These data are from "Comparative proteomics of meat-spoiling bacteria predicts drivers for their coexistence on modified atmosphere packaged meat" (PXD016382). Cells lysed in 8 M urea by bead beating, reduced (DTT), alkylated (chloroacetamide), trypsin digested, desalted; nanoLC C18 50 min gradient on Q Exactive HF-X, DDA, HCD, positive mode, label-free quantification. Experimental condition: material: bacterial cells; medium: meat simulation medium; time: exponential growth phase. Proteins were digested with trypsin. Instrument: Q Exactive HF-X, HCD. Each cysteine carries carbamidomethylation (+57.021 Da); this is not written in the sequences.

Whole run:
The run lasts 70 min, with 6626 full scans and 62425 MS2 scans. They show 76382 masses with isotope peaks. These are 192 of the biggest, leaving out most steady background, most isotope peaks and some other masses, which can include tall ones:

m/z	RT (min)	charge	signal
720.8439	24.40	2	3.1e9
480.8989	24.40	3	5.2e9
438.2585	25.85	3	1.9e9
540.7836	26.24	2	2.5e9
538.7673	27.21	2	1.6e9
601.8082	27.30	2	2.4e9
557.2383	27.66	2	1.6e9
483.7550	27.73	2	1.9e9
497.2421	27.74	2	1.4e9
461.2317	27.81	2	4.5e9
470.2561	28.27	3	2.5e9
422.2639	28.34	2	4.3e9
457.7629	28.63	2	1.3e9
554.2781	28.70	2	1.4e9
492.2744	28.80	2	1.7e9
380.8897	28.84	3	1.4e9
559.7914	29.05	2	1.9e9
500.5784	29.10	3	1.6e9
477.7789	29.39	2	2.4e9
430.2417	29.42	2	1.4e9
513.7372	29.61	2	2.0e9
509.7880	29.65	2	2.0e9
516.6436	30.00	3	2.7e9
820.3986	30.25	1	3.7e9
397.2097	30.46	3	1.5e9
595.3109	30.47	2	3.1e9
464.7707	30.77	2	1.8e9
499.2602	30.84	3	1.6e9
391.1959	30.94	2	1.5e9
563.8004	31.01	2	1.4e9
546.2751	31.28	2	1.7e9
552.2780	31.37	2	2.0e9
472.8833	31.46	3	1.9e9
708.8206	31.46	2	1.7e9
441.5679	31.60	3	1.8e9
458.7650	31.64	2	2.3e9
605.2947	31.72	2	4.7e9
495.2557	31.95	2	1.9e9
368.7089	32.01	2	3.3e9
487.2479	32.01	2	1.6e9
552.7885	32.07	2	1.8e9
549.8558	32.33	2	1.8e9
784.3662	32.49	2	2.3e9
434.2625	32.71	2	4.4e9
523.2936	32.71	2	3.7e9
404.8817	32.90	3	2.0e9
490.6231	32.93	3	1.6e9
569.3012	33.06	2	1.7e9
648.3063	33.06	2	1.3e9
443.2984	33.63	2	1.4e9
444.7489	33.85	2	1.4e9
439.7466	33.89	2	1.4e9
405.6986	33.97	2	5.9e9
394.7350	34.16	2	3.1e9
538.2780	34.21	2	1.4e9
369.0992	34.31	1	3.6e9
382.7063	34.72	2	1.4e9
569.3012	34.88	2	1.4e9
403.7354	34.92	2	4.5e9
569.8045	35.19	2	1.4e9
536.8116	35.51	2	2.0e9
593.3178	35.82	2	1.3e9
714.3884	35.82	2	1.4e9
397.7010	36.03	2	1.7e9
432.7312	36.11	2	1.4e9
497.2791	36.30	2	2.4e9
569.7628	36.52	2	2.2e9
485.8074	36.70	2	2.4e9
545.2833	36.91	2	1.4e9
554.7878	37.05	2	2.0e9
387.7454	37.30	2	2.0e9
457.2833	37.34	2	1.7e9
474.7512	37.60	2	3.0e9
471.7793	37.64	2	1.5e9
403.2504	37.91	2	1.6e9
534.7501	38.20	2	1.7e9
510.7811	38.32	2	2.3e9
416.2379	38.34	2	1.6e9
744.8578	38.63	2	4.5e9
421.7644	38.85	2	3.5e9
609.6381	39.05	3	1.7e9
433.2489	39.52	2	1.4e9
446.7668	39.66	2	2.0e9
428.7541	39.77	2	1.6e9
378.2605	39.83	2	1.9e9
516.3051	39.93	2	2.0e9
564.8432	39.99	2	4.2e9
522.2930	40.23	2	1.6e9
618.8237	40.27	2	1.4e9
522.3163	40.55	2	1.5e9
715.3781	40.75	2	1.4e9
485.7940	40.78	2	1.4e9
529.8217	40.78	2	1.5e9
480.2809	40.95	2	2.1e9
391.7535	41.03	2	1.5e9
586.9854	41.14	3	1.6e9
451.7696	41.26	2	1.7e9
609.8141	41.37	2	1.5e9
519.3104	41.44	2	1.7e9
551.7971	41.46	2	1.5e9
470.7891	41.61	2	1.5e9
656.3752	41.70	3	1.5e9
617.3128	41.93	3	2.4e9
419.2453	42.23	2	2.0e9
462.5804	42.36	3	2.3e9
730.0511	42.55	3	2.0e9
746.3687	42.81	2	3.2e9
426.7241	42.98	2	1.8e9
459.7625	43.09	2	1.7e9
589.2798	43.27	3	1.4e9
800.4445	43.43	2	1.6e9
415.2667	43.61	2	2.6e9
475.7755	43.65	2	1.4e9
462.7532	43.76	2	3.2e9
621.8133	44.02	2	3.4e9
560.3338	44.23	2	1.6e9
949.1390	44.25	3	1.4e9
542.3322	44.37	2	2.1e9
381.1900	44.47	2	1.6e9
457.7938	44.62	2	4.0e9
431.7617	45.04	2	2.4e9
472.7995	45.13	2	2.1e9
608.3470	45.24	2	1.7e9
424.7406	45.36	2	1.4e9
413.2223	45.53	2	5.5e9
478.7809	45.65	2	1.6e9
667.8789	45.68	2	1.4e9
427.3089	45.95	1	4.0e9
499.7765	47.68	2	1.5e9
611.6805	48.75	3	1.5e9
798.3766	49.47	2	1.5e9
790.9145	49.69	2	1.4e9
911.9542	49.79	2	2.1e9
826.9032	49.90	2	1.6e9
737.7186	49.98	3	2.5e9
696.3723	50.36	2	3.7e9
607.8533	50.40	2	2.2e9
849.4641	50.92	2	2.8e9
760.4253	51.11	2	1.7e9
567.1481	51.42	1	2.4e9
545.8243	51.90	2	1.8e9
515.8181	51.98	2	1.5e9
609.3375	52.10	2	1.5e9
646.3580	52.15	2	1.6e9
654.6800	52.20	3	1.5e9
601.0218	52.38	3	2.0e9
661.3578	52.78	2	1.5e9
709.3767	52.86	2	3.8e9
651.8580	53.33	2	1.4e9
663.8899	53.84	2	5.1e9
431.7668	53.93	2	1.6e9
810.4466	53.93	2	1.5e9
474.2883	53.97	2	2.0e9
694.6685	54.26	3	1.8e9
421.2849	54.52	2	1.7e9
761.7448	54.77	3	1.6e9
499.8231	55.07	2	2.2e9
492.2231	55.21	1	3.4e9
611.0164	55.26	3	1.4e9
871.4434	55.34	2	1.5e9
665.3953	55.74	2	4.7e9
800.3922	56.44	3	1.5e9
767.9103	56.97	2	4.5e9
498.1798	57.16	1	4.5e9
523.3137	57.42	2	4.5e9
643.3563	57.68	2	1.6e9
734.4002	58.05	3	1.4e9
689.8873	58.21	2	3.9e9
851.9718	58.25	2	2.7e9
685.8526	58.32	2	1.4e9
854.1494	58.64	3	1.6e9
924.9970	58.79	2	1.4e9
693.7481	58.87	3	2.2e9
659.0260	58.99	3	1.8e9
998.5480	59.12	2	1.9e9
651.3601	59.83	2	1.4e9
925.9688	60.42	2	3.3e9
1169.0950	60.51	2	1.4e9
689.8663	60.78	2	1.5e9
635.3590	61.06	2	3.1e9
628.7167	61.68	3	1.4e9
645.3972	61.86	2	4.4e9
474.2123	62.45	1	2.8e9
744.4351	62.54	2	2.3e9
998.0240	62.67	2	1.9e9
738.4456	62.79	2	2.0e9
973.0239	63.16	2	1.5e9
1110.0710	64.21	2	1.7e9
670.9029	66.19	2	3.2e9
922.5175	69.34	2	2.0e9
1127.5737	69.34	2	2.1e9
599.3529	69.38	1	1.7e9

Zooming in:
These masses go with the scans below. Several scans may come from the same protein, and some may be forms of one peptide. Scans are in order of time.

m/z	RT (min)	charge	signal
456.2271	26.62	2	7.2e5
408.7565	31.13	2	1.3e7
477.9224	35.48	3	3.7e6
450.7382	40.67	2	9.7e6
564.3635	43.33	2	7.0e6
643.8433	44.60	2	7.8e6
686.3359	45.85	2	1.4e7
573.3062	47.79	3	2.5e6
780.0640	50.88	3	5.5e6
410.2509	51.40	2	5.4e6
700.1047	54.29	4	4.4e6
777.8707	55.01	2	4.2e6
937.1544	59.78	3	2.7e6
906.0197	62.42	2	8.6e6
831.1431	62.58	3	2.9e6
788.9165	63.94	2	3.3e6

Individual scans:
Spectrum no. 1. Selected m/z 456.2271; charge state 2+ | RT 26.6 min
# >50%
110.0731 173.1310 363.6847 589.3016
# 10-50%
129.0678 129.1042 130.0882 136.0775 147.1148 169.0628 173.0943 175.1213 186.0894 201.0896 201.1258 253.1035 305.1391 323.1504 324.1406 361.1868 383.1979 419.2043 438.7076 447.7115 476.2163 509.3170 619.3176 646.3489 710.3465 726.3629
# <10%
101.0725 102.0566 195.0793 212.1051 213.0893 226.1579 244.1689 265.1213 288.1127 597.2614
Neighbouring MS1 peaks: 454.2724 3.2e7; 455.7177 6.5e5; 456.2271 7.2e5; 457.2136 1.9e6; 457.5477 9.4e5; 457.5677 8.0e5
Peak annotations:
175.1213: y1 +R
361.1868: y3 +GE
476.2163: y4 +D
589.3016: y5 +I
726.3629: y6 +H
363.6847: y6^2
186.0894: b2 +GQ
323.1504: b3 +H
169.0628: b2-17
305.1391: b3-18
419.2043: b4-17
447.7115: prec-17^2
101.0725: Imm-Q
102.0566: Imm-E
110.0731: Imm-H
Candidate: GQHIDGER
Posterior probability: 99%
Runners-up: -
Protein: ATP-dependent helicase/nuclease subunit A (addA, A0AAW9JRN0)

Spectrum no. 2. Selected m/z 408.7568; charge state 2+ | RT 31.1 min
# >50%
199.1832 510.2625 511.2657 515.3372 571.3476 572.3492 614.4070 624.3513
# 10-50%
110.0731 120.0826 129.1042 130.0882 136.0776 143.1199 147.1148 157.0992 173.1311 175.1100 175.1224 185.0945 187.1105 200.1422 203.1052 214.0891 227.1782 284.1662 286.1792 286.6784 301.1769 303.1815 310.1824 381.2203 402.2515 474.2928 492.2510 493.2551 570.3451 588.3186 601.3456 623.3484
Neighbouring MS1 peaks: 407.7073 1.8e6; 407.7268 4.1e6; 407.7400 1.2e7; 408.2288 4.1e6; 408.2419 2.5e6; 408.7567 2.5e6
Peak annotations:
175.1224: y1 +R
303.1815: y2 +Q
402.2515: y3 +V
515.3372: y4 +L
614.4070: y5 +V
203.1052: b2 +TT
185.0945: b2-18
284.1662: b3-18
175.1100: a2
Candidate: TTVLVQR
Posterior probability: 99%
Runners-up: -
Protein: ATP-dependent helicase/nuclease subunit A (addA, A0AAW9JRN0)

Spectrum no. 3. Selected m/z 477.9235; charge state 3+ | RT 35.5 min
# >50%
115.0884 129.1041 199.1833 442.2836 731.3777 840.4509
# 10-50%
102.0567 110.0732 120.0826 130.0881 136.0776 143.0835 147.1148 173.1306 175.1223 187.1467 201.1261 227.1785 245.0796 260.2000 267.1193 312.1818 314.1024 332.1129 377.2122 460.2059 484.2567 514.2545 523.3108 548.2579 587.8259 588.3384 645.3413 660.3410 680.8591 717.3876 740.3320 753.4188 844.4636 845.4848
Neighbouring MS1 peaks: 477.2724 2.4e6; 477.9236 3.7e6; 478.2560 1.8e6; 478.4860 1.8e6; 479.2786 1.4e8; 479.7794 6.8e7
Peak annotations:
147.1148: y1 +K
260.2000: y2 +L
588.3384: y6
717.3876: y7 +E
845.4848: y8 +K
587.8259: y11^2 +ESI
645.3413: y12^2 +D
680.8591: y13^2 +A
143.0835: b2 +AA
129.1041: y1-18
130.0881: y1-17
115.0884: a2
314.1024: int DES-18
332.1129: int DES
102.0567: Imm-E
Candidate: AADESIKEAGAELK
Posterior probability: 99%
Runners-up: -
Protein: ATP-dependent helicase/nuclease subunit A (addA, A0AAW9JRN0)

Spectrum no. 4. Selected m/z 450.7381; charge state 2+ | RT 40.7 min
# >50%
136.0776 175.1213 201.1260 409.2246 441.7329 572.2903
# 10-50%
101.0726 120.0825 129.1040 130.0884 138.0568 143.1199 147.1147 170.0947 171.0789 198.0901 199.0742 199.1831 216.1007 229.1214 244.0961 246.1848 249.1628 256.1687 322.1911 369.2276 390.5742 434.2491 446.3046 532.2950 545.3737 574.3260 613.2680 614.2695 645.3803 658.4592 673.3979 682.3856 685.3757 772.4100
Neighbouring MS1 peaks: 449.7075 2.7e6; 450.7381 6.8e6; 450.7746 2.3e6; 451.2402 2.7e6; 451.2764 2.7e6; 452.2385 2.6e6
Peak annotations:
175.1213: y1 +R
322.1911: y2 +F
409.2246: y3 +S
572.2903: y4 +Y
685.3757: y5 +I
772.4100: y6 +S
216.1007: b2 +QS
198.0901: b2-18
199.0742: b2-17
101.0726: a1
441.7329: prec-18^2
201.1260: int SI
120.0825: Imm-F
136.0776: Imm-Y
Candidate: QSIYSFR
Posterior probability: 99%
Runners-up: -
Protein: ATP-dependent helicase/nuclease subunit A (addA, A0AAW9JRN0)

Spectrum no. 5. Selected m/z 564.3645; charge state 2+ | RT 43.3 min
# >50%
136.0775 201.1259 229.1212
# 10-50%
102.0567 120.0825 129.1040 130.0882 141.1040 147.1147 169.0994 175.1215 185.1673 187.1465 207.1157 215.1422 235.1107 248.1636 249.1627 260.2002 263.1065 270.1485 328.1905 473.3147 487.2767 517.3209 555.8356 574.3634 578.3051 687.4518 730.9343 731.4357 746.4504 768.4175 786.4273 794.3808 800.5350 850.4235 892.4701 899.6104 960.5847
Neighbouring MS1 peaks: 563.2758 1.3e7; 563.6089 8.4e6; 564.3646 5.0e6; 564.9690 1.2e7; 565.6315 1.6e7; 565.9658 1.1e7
Peak annotations:
147.1147: y1 +K
473.3147: y4 +PTK
574.3634: y5 +T
687.4518: y6 +L
800.5350: y7 +L
899.6104: y8 +V
229.1212: b2 +DI
328.1905: b3 +V
129.1040: y1-18
130.0882: y1-17
201.1259: a2
Candidate: DIVLLTPTKK
Posterior probability: 99%
Runners-up: -
Protein: ATP-dependent helicase/nuclease subunit A (addA, A0AAW9JRN0)

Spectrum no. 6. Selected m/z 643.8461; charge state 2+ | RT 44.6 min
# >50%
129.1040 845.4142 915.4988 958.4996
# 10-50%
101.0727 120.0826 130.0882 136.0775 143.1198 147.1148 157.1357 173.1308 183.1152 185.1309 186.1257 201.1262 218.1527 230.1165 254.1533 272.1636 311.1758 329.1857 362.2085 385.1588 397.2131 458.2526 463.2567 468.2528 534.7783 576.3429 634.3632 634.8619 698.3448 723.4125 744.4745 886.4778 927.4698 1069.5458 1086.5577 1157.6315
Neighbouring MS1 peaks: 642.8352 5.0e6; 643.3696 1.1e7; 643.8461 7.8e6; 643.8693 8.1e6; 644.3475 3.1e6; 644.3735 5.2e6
Peak annotations:
147.1148: y1 +K
397.2131: y3 +YS
468.2528: y4 +A
698.3448: y6 +TE
845.4142: y7 +F
958.4996: y8 +L
1086.5577: y9 +Q
201.1262: b2 +VT
329.1857: b3 +Q
129.1040: y1-18
130.0882: y1-17
534.7783: y9-18^2
183.1152: b2-18
311.1758: b3-18
173.1308: a2
101.0727: Imm-Q
120.0826: Imm-F
136.0775: Imm-Y
Candidate: VTQLFTEAYSK
Posterior probability: 99%
Runners-up: -
Protein: ATP-dependent helicase/nuclease subunit A (addA, A0AAW9JRN0)
Likely co-fragmented peptide: KGTLYFLTGSAK [z=2] - b2 186.1257, y2 218.1527, y4 362.2085, y5 463.2567, y6 576.3429, y7 723.4125, y8 886.4778, y11 1157.6315

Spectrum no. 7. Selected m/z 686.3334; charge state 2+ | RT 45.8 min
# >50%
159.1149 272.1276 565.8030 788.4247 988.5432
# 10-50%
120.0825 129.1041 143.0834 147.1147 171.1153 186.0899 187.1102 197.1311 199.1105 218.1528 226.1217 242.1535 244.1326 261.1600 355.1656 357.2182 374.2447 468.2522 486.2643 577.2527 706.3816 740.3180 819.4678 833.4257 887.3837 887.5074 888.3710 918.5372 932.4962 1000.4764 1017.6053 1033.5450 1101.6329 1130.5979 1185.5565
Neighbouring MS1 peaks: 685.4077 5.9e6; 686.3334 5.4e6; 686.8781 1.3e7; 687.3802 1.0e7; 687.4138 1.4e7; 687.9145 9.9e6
Peak annotations:
147.1147: y1 +K
218.1528: y2 +A
577.2527: y5 +DED
740.3180: y6 +Y
887.3837: y7 +F
1000.4764: y8 +L
1185.5565: y10 +GQ
187.1102: b2 +SV
244.1326: b3 +G
129.1041: y1-18
226.1217: b3-18
355.1656: b4-17
468.2522: b5-17
159.1149: a2
120.0825: Imm-F
Candidate: SVGQLFYDEDAK
Posterior probability: 99%
Runners-up: -
Protein: ATP-dependent helicase/nuclease subunit A (addA, A0AAW9JRN0)
Likely co-fragmented peptide: AAVPTVSNWAVEK [z=2] - b2 143.0834, b3 242.1535, y7 833.4257, y8 932.4962, y9 1033.5450, y10 1130.5979

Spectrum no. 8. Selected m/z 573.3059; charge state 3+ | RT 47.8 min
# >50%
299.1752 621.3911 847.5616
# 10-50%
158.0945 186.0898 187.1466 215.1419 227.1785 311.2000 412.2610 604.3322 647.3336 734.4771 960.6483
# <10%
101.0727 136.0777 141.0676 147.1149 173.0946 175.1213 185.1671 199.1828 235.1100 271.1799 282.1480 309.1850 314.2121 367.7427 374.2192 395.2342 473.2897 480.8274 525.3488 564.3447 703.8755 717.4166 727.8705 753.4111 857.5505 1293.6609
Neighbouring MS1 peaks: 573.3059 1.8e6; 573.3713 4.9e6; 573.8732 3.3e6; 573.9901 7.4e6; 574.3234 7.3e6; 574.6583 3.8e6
Peak annotations:
175.1213: y1 +R
374.2192: y3 +AQ
473.2897: y4 +V
604.3322: y5 +M
717.4166: y6 +L
158.0945: y1-17
101.0727: Imm-Q
Candidate: IDDKTEGELLMVAQR
Posterior probability: 85%
Runners-up: none of these (prob. 15%)
Protein: ATP-dependent helicase/nuclease subunit A (addA, A0AAW9JRN0)

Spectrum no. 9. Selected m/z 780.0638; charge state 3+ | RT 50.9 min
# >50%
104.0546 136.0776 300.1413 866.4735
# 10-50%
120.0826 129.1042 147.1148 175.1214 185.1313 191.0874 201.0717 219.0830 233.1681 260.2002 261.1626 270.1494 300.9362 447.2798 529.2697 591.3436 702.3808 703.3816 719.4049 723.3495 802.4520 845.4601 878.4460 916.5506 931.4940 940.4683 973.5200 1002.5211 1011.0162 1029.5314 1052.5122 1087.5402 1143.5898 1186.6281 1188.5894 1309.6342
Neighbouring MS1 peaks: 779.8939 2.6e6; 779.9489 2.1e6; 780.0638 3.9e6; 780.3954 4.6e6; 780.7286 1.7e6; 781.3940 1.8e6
Peak annotations:
147.1148: y1 +K
260.2002: y2 +I
591.3436: y5 +TTE
719.4049: y6 +Q
866.4735: y7 +F
1029.5314: y8 +Y
1143.5898: y9 +N
1011.0162: y17^2
219.0830: b2 +MS
1309.6342: b12
129.1042: y1-18
702.3808: y6-17
201.0717: b2-18
300.1413: b3-18
191.0874: a2
447.2798: int VPIH
104.0546: Imm-M
120.0826: Imm-F
136.0776: Imm-Y
Candidate: MSVPIHVSDTQNYFQTTEIK
Posterior probability: 90%
Runners-up: -
Protein: ATP-dependent helicase/nuclease subunit A (addA, A0AAW9JRN0)

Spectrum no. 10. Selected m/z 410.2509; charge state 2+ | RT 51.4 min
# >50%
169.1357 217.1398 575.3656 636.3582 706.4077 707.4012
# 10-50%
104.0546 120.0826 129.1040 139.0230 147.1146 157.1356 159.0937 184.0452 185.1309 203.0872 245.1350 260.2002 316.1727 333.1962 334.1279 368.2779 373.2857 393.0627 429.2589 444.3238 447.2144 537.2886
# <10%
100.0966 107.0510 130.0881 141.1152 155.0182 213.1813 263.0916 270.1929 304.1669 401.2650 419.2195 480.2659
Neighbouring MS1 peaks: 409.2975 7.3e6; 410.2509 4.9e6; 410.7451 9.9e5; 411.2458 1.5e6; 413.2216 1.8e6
Peak annotations:
147.1146: y1 +K
260.2002: y2 +L
373.2857: y3 +L
444.3238: y4 +A
575.3656: y5 +M
706.4077: y6 +M
245.1350: b2 +IM
447.2144: b4 +MA
129.1040: y1-18
130.0881: y1-17
217.1398: a2
419.2195: a4
316.1727: int MAL
334.1279: int MMA
429.2589: int MALL
104.0546: Imm-M
Candidate: IMMALLK
Posterior probability: 99%
Runners-up: -
Protein: ATP-dependent helicase/nuclease subunit A (addA, A0AAW9JRN0)

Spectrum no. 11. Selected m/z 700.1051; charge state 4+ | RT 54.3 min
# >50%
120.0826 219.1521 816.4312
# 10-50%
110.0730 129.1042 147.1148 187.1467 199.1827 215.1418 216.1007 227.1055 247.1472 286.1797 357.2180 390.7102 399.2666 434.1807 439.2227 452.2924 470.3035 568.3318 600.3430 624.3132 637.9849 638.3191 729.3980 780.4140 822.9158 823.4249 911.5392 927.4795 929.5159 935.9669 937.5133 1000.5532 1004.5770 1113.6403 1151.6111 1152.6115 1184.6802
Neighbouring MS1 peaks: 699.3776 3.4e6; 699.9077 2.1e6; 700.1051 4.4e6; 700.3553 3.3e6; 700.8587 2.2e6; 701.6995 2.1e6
Peak annotations:
147.1148: y1 +K
439.2227: y3 +YE
1004.5770: y8
822.9158: y13^2
935.9669: y15^2 +PE
624.3132: y15^3
568.3318: b5
780.4140: b7 +PD
390.7102: b7^2
927.4795: b8 +F
129.1042: y1-18
199.1827: a2
110.0730: Imm-H
120.0826: Imm-F
823.4249: y13^2 M+1
Candidate: LIHGFPDFPETNCHQPELLIYEK
Posterior probability: 90%
Runners-up: -
Protein: ATP-dependent helicase/nuclease subunit A (addA, A0AAW9JRN0)

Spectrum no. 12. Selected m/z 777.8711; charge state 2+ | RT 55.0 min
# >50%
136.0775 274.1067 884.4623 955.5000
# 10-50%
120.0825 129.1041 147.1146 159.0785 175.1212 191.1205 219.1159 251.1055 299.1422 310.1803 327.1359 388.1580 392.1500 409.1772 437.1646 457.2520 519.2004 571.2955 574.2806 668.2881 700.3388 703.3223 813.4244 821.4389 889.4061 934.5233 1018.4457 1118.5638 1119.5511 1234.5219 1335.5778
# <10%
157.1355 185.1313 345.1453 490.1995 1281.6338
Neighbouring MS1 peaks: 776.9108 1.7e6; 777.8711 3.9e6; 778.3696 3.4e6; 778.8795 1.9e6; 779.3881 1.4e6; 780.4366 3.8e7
Peak annotations:
147.1146: y1 +K
310.1803: y2 +Y
457.2520: y3 +F
571.2955: y4 +N
700.3388: y5 +E
813.4244: y6 +L
884.4623: y7 +A
955.5000: y8 +A
1118.5638: y9 +Y
1281.6338: y10 +Y
159.0785: b2 +TG
274.1067: b3 +D
129.1041: y1-18
157.1355: int AL-28
185.1313: int AL
299.1422: int YY-28
327.1359: int YY
120.0825: Imm-F
136.0775: Imm-Y
Candidate: TGDYYAALENFYK
Posterior probability: 99%
Runners-up: -
Protein: ATP-dependent helicase/nuclease subunit A (addA, A0AAW9JRN0)

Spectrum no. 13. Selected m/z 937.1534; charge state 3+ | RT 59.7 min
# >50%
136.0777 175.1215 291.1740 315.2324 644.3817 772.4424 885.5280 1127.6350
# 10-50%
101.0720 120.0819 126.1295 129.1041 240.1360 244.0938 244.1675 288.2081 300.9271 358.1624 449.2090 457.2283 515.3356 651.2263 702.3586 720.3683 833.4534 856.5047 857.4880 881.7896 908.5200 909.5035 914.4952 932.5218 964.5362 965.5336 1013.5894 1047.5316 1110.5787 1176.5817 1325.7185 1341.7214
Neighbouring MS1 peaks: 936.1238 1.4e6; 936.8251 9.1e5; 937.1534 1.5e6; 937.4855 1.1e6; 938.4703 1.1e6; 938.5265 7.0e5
Peak annotations:
175.1215: y1 +R
288.2081: y2 +I
515.3356: y4 +NI
644.3817: y5 +E
772.4424: y6 +Q
885.5280: y7 +L
1013.5894: y8 +Q
1127.6350: y9 +N
1341.7214: y11 +DV
720.3683: b6
833.4534: b7 +L
932.5218: b8 +V
240.1360: b2-18
702.3586: b6-18
244.0938: int QD
101.0720: Imm-Q
120.0819: Imm-F
136.0777: Imm-Y
Candidate: EKFSEVLVDEYQDVNQLQENIIR with an M+1 precursor
Posterior probability: 98%
Runners-up: -
Protein: ATP-dependent helicase/nuclease subunit A (addA, A0AAW9JRN0)

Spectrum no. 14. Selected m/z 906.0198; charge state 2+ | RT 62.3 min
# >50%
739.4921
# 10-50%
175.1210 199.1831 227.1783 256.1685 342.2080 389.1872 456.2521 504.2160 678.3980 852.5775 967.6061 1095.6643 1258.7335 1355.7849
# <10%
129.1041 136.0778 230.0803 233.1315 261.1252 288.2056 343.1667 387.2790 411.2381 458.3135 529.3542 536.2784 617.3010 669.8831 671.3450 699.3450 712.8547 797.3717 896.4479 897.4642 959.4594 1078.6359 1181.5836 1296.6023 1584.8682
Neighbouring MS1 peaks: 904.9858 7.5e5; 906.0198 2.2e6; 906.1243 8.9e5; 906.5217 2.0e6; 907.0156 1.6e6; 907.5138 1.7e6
Peak annotations:
175.1210: y1 +R
288.2056: y2 +L
387.2790: y3 +V
458.3135: y4 +A
529.3542: y5 +A
739.4921: y7 +PL
852.5775: y8 +I
967.6061: y9 +D
1095.6643: y10 +Q
1258.7335: y11 +Y
1355.7849: y12 +P
678.3980: y12^2
1584.8682: y14 +DN
227.1783: b2 +II
342.2080: b3 +D
456.2521: b4 +N
959.4594: b8
1078.6359: y10-17
669.8831: y12-17^2
536.2784: b5-17
699.3450: b6-17
199.1831: a2
230.0803: int DN
233.1315: int PY-28
256.1685: int LAA
261.1252: int PY
343.1667: int IDN
389.1872: int PYQ
504.2160: int PYQD
617.3010: int PYQDI
136.0778: Imm-Y
Candidate: IIDNPYQDIPLAAVLR
Posterior probability: 99%
Runners-up: -
Protein: ATP-dependent helicase/nuclease subunit A (addA, A0AAW9JRN0)

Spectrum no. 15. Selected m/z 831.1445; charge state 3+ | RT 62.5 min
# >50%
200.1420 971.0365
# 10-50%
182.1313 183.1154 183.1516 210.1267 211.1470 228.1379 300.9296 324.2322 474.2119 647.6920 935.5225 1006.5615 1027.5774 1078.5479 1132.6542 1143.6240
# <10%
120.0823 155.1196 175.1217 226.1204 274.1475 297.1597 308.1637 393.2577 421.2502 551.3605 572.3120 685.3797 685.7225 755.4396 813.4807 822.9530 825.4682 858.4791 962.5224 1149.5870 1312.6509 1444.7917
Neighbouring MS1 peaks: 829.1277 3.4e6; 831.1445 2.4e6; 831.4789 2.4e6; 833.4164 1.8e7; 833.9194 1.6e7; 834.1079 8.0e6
Peak annotations:
175.1217: y1 +R
935.5225: y7
1006.5615: y8 +A
1143.6240: y9 +H
572.3120: y9^2
1444.7917: y12 +STL
822.9530: y14^2 +SI
858.4791: y15^2 +A
971.0365: y17^2 +PQ
1027.5774: y18^2 +L
1132.6542: y20^2 +PL
755.4396: y20^3
228.1379: b2 +QV
551.3605: b5 +PLL
962.5224: y17-17^2
210.1267: b2-18
308.1637: b3-17
421.2502: b4-17
200.1420: a2
825.4682: prec-17^3
183.1516: int PL-28
211.1470: int PL
226.1204: int PQ
297.1597: int PQA
324.2322: int PLL
120.0823: Imm-F
Candidate: QVPLLPQASISTLHAFCLQVIR
Posterior probability: 90%
Runners-up: -
Protein: ATP-dependent helicase/nuclease subunit A (addA, A0AAW9JRN0)

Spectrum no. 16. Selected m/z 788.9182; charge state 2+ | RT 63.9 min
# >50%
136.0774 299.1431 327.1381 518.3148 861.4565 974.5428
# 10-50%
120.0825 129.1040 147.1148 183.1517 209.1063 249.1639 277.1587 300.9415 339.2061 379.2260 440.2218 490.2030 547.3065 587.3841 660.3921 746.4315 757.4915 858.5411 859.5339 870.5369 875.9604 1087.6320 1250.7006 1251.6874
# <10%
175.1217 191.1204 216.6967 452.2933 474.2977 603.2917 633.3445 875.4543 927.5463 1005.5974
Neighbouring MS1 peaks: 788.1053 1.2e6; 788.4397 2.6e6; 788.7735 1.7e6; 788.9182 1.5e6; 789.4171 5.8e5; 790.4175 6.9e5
Peak annotations:
175.1217: y1 +R
518.3148: y4 +PVF
633.3445: y5 +D
746.4315: y6 +L
861.4565: y7 +D
974.5428: y8 +I
1087.6320: y9 +L
1250.7006: y10 +Y
327.1381: b2 +YY
490.2030: b3 +Y
603.2917: b4 +L
299.1431: a2
249.1639: int YL-28
277.1587: int YL
440.2218: int YYL
120.0825: Imm-F
136.0774: Imm-Y
Candidate: YYYLIDLDPVFR
Posterior probability: 99%
Runners-up: -
Protein: ATP-dependent helicase/nuclease subunit A (addA, A0AAW9JRN0)

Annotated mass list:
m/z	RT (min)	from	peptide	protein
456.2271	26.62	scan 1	GQHIDGER	addA
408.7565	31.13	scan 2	TTVLVQR	addA
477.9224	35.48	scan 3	AADESIKEAGAELK	addA
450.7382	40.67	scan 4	QSIYSFR	addA
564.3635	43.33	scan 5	DIVLLTPTKK	addA
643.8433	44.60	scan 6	VTQLFTEAYSK	addA
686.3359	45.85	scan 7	SVGQLFYDEDAK	addA
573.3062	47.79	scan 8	IDDKTEGELLMVAQR	addA
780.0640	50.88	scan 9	MSVPIHVSDTQNYFQTTEIK	addA
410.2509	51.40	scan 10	IMMALLK	addA
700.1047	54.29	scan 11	LIHGFPDFPETNCHQPELLIYEK	addA
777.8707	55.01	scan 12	TGDYYAALENFYK	addA
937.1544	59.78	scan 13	EKFSEVLVDEYQDVNQLQENIIR with an M+1 precursor	addA
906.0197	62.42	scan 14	IIDNPYQDIPLAAVLR	addA
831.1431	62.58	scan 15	QVPLLPQASISTLHAFCLQVIR	addA
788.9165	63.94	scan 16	YYYLIDLDPVFR	addA

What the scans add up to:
- Scans 1, 2, 3, 4, 5, 6, 7, 8, 9, 10, 11, 12, 13, 14, 15 and 16: 16 peptides of ATP-dependent helicase/nuclease subunit A (addA, A0AAW9JRN0). These scans cover residues 39-45, 99-120, 122-133, 300-313, 355-365, 405-427, 447-453, 468-475, 503-537, 557-571, 597-606, 618-660 and 680-692 of its 1262 residues.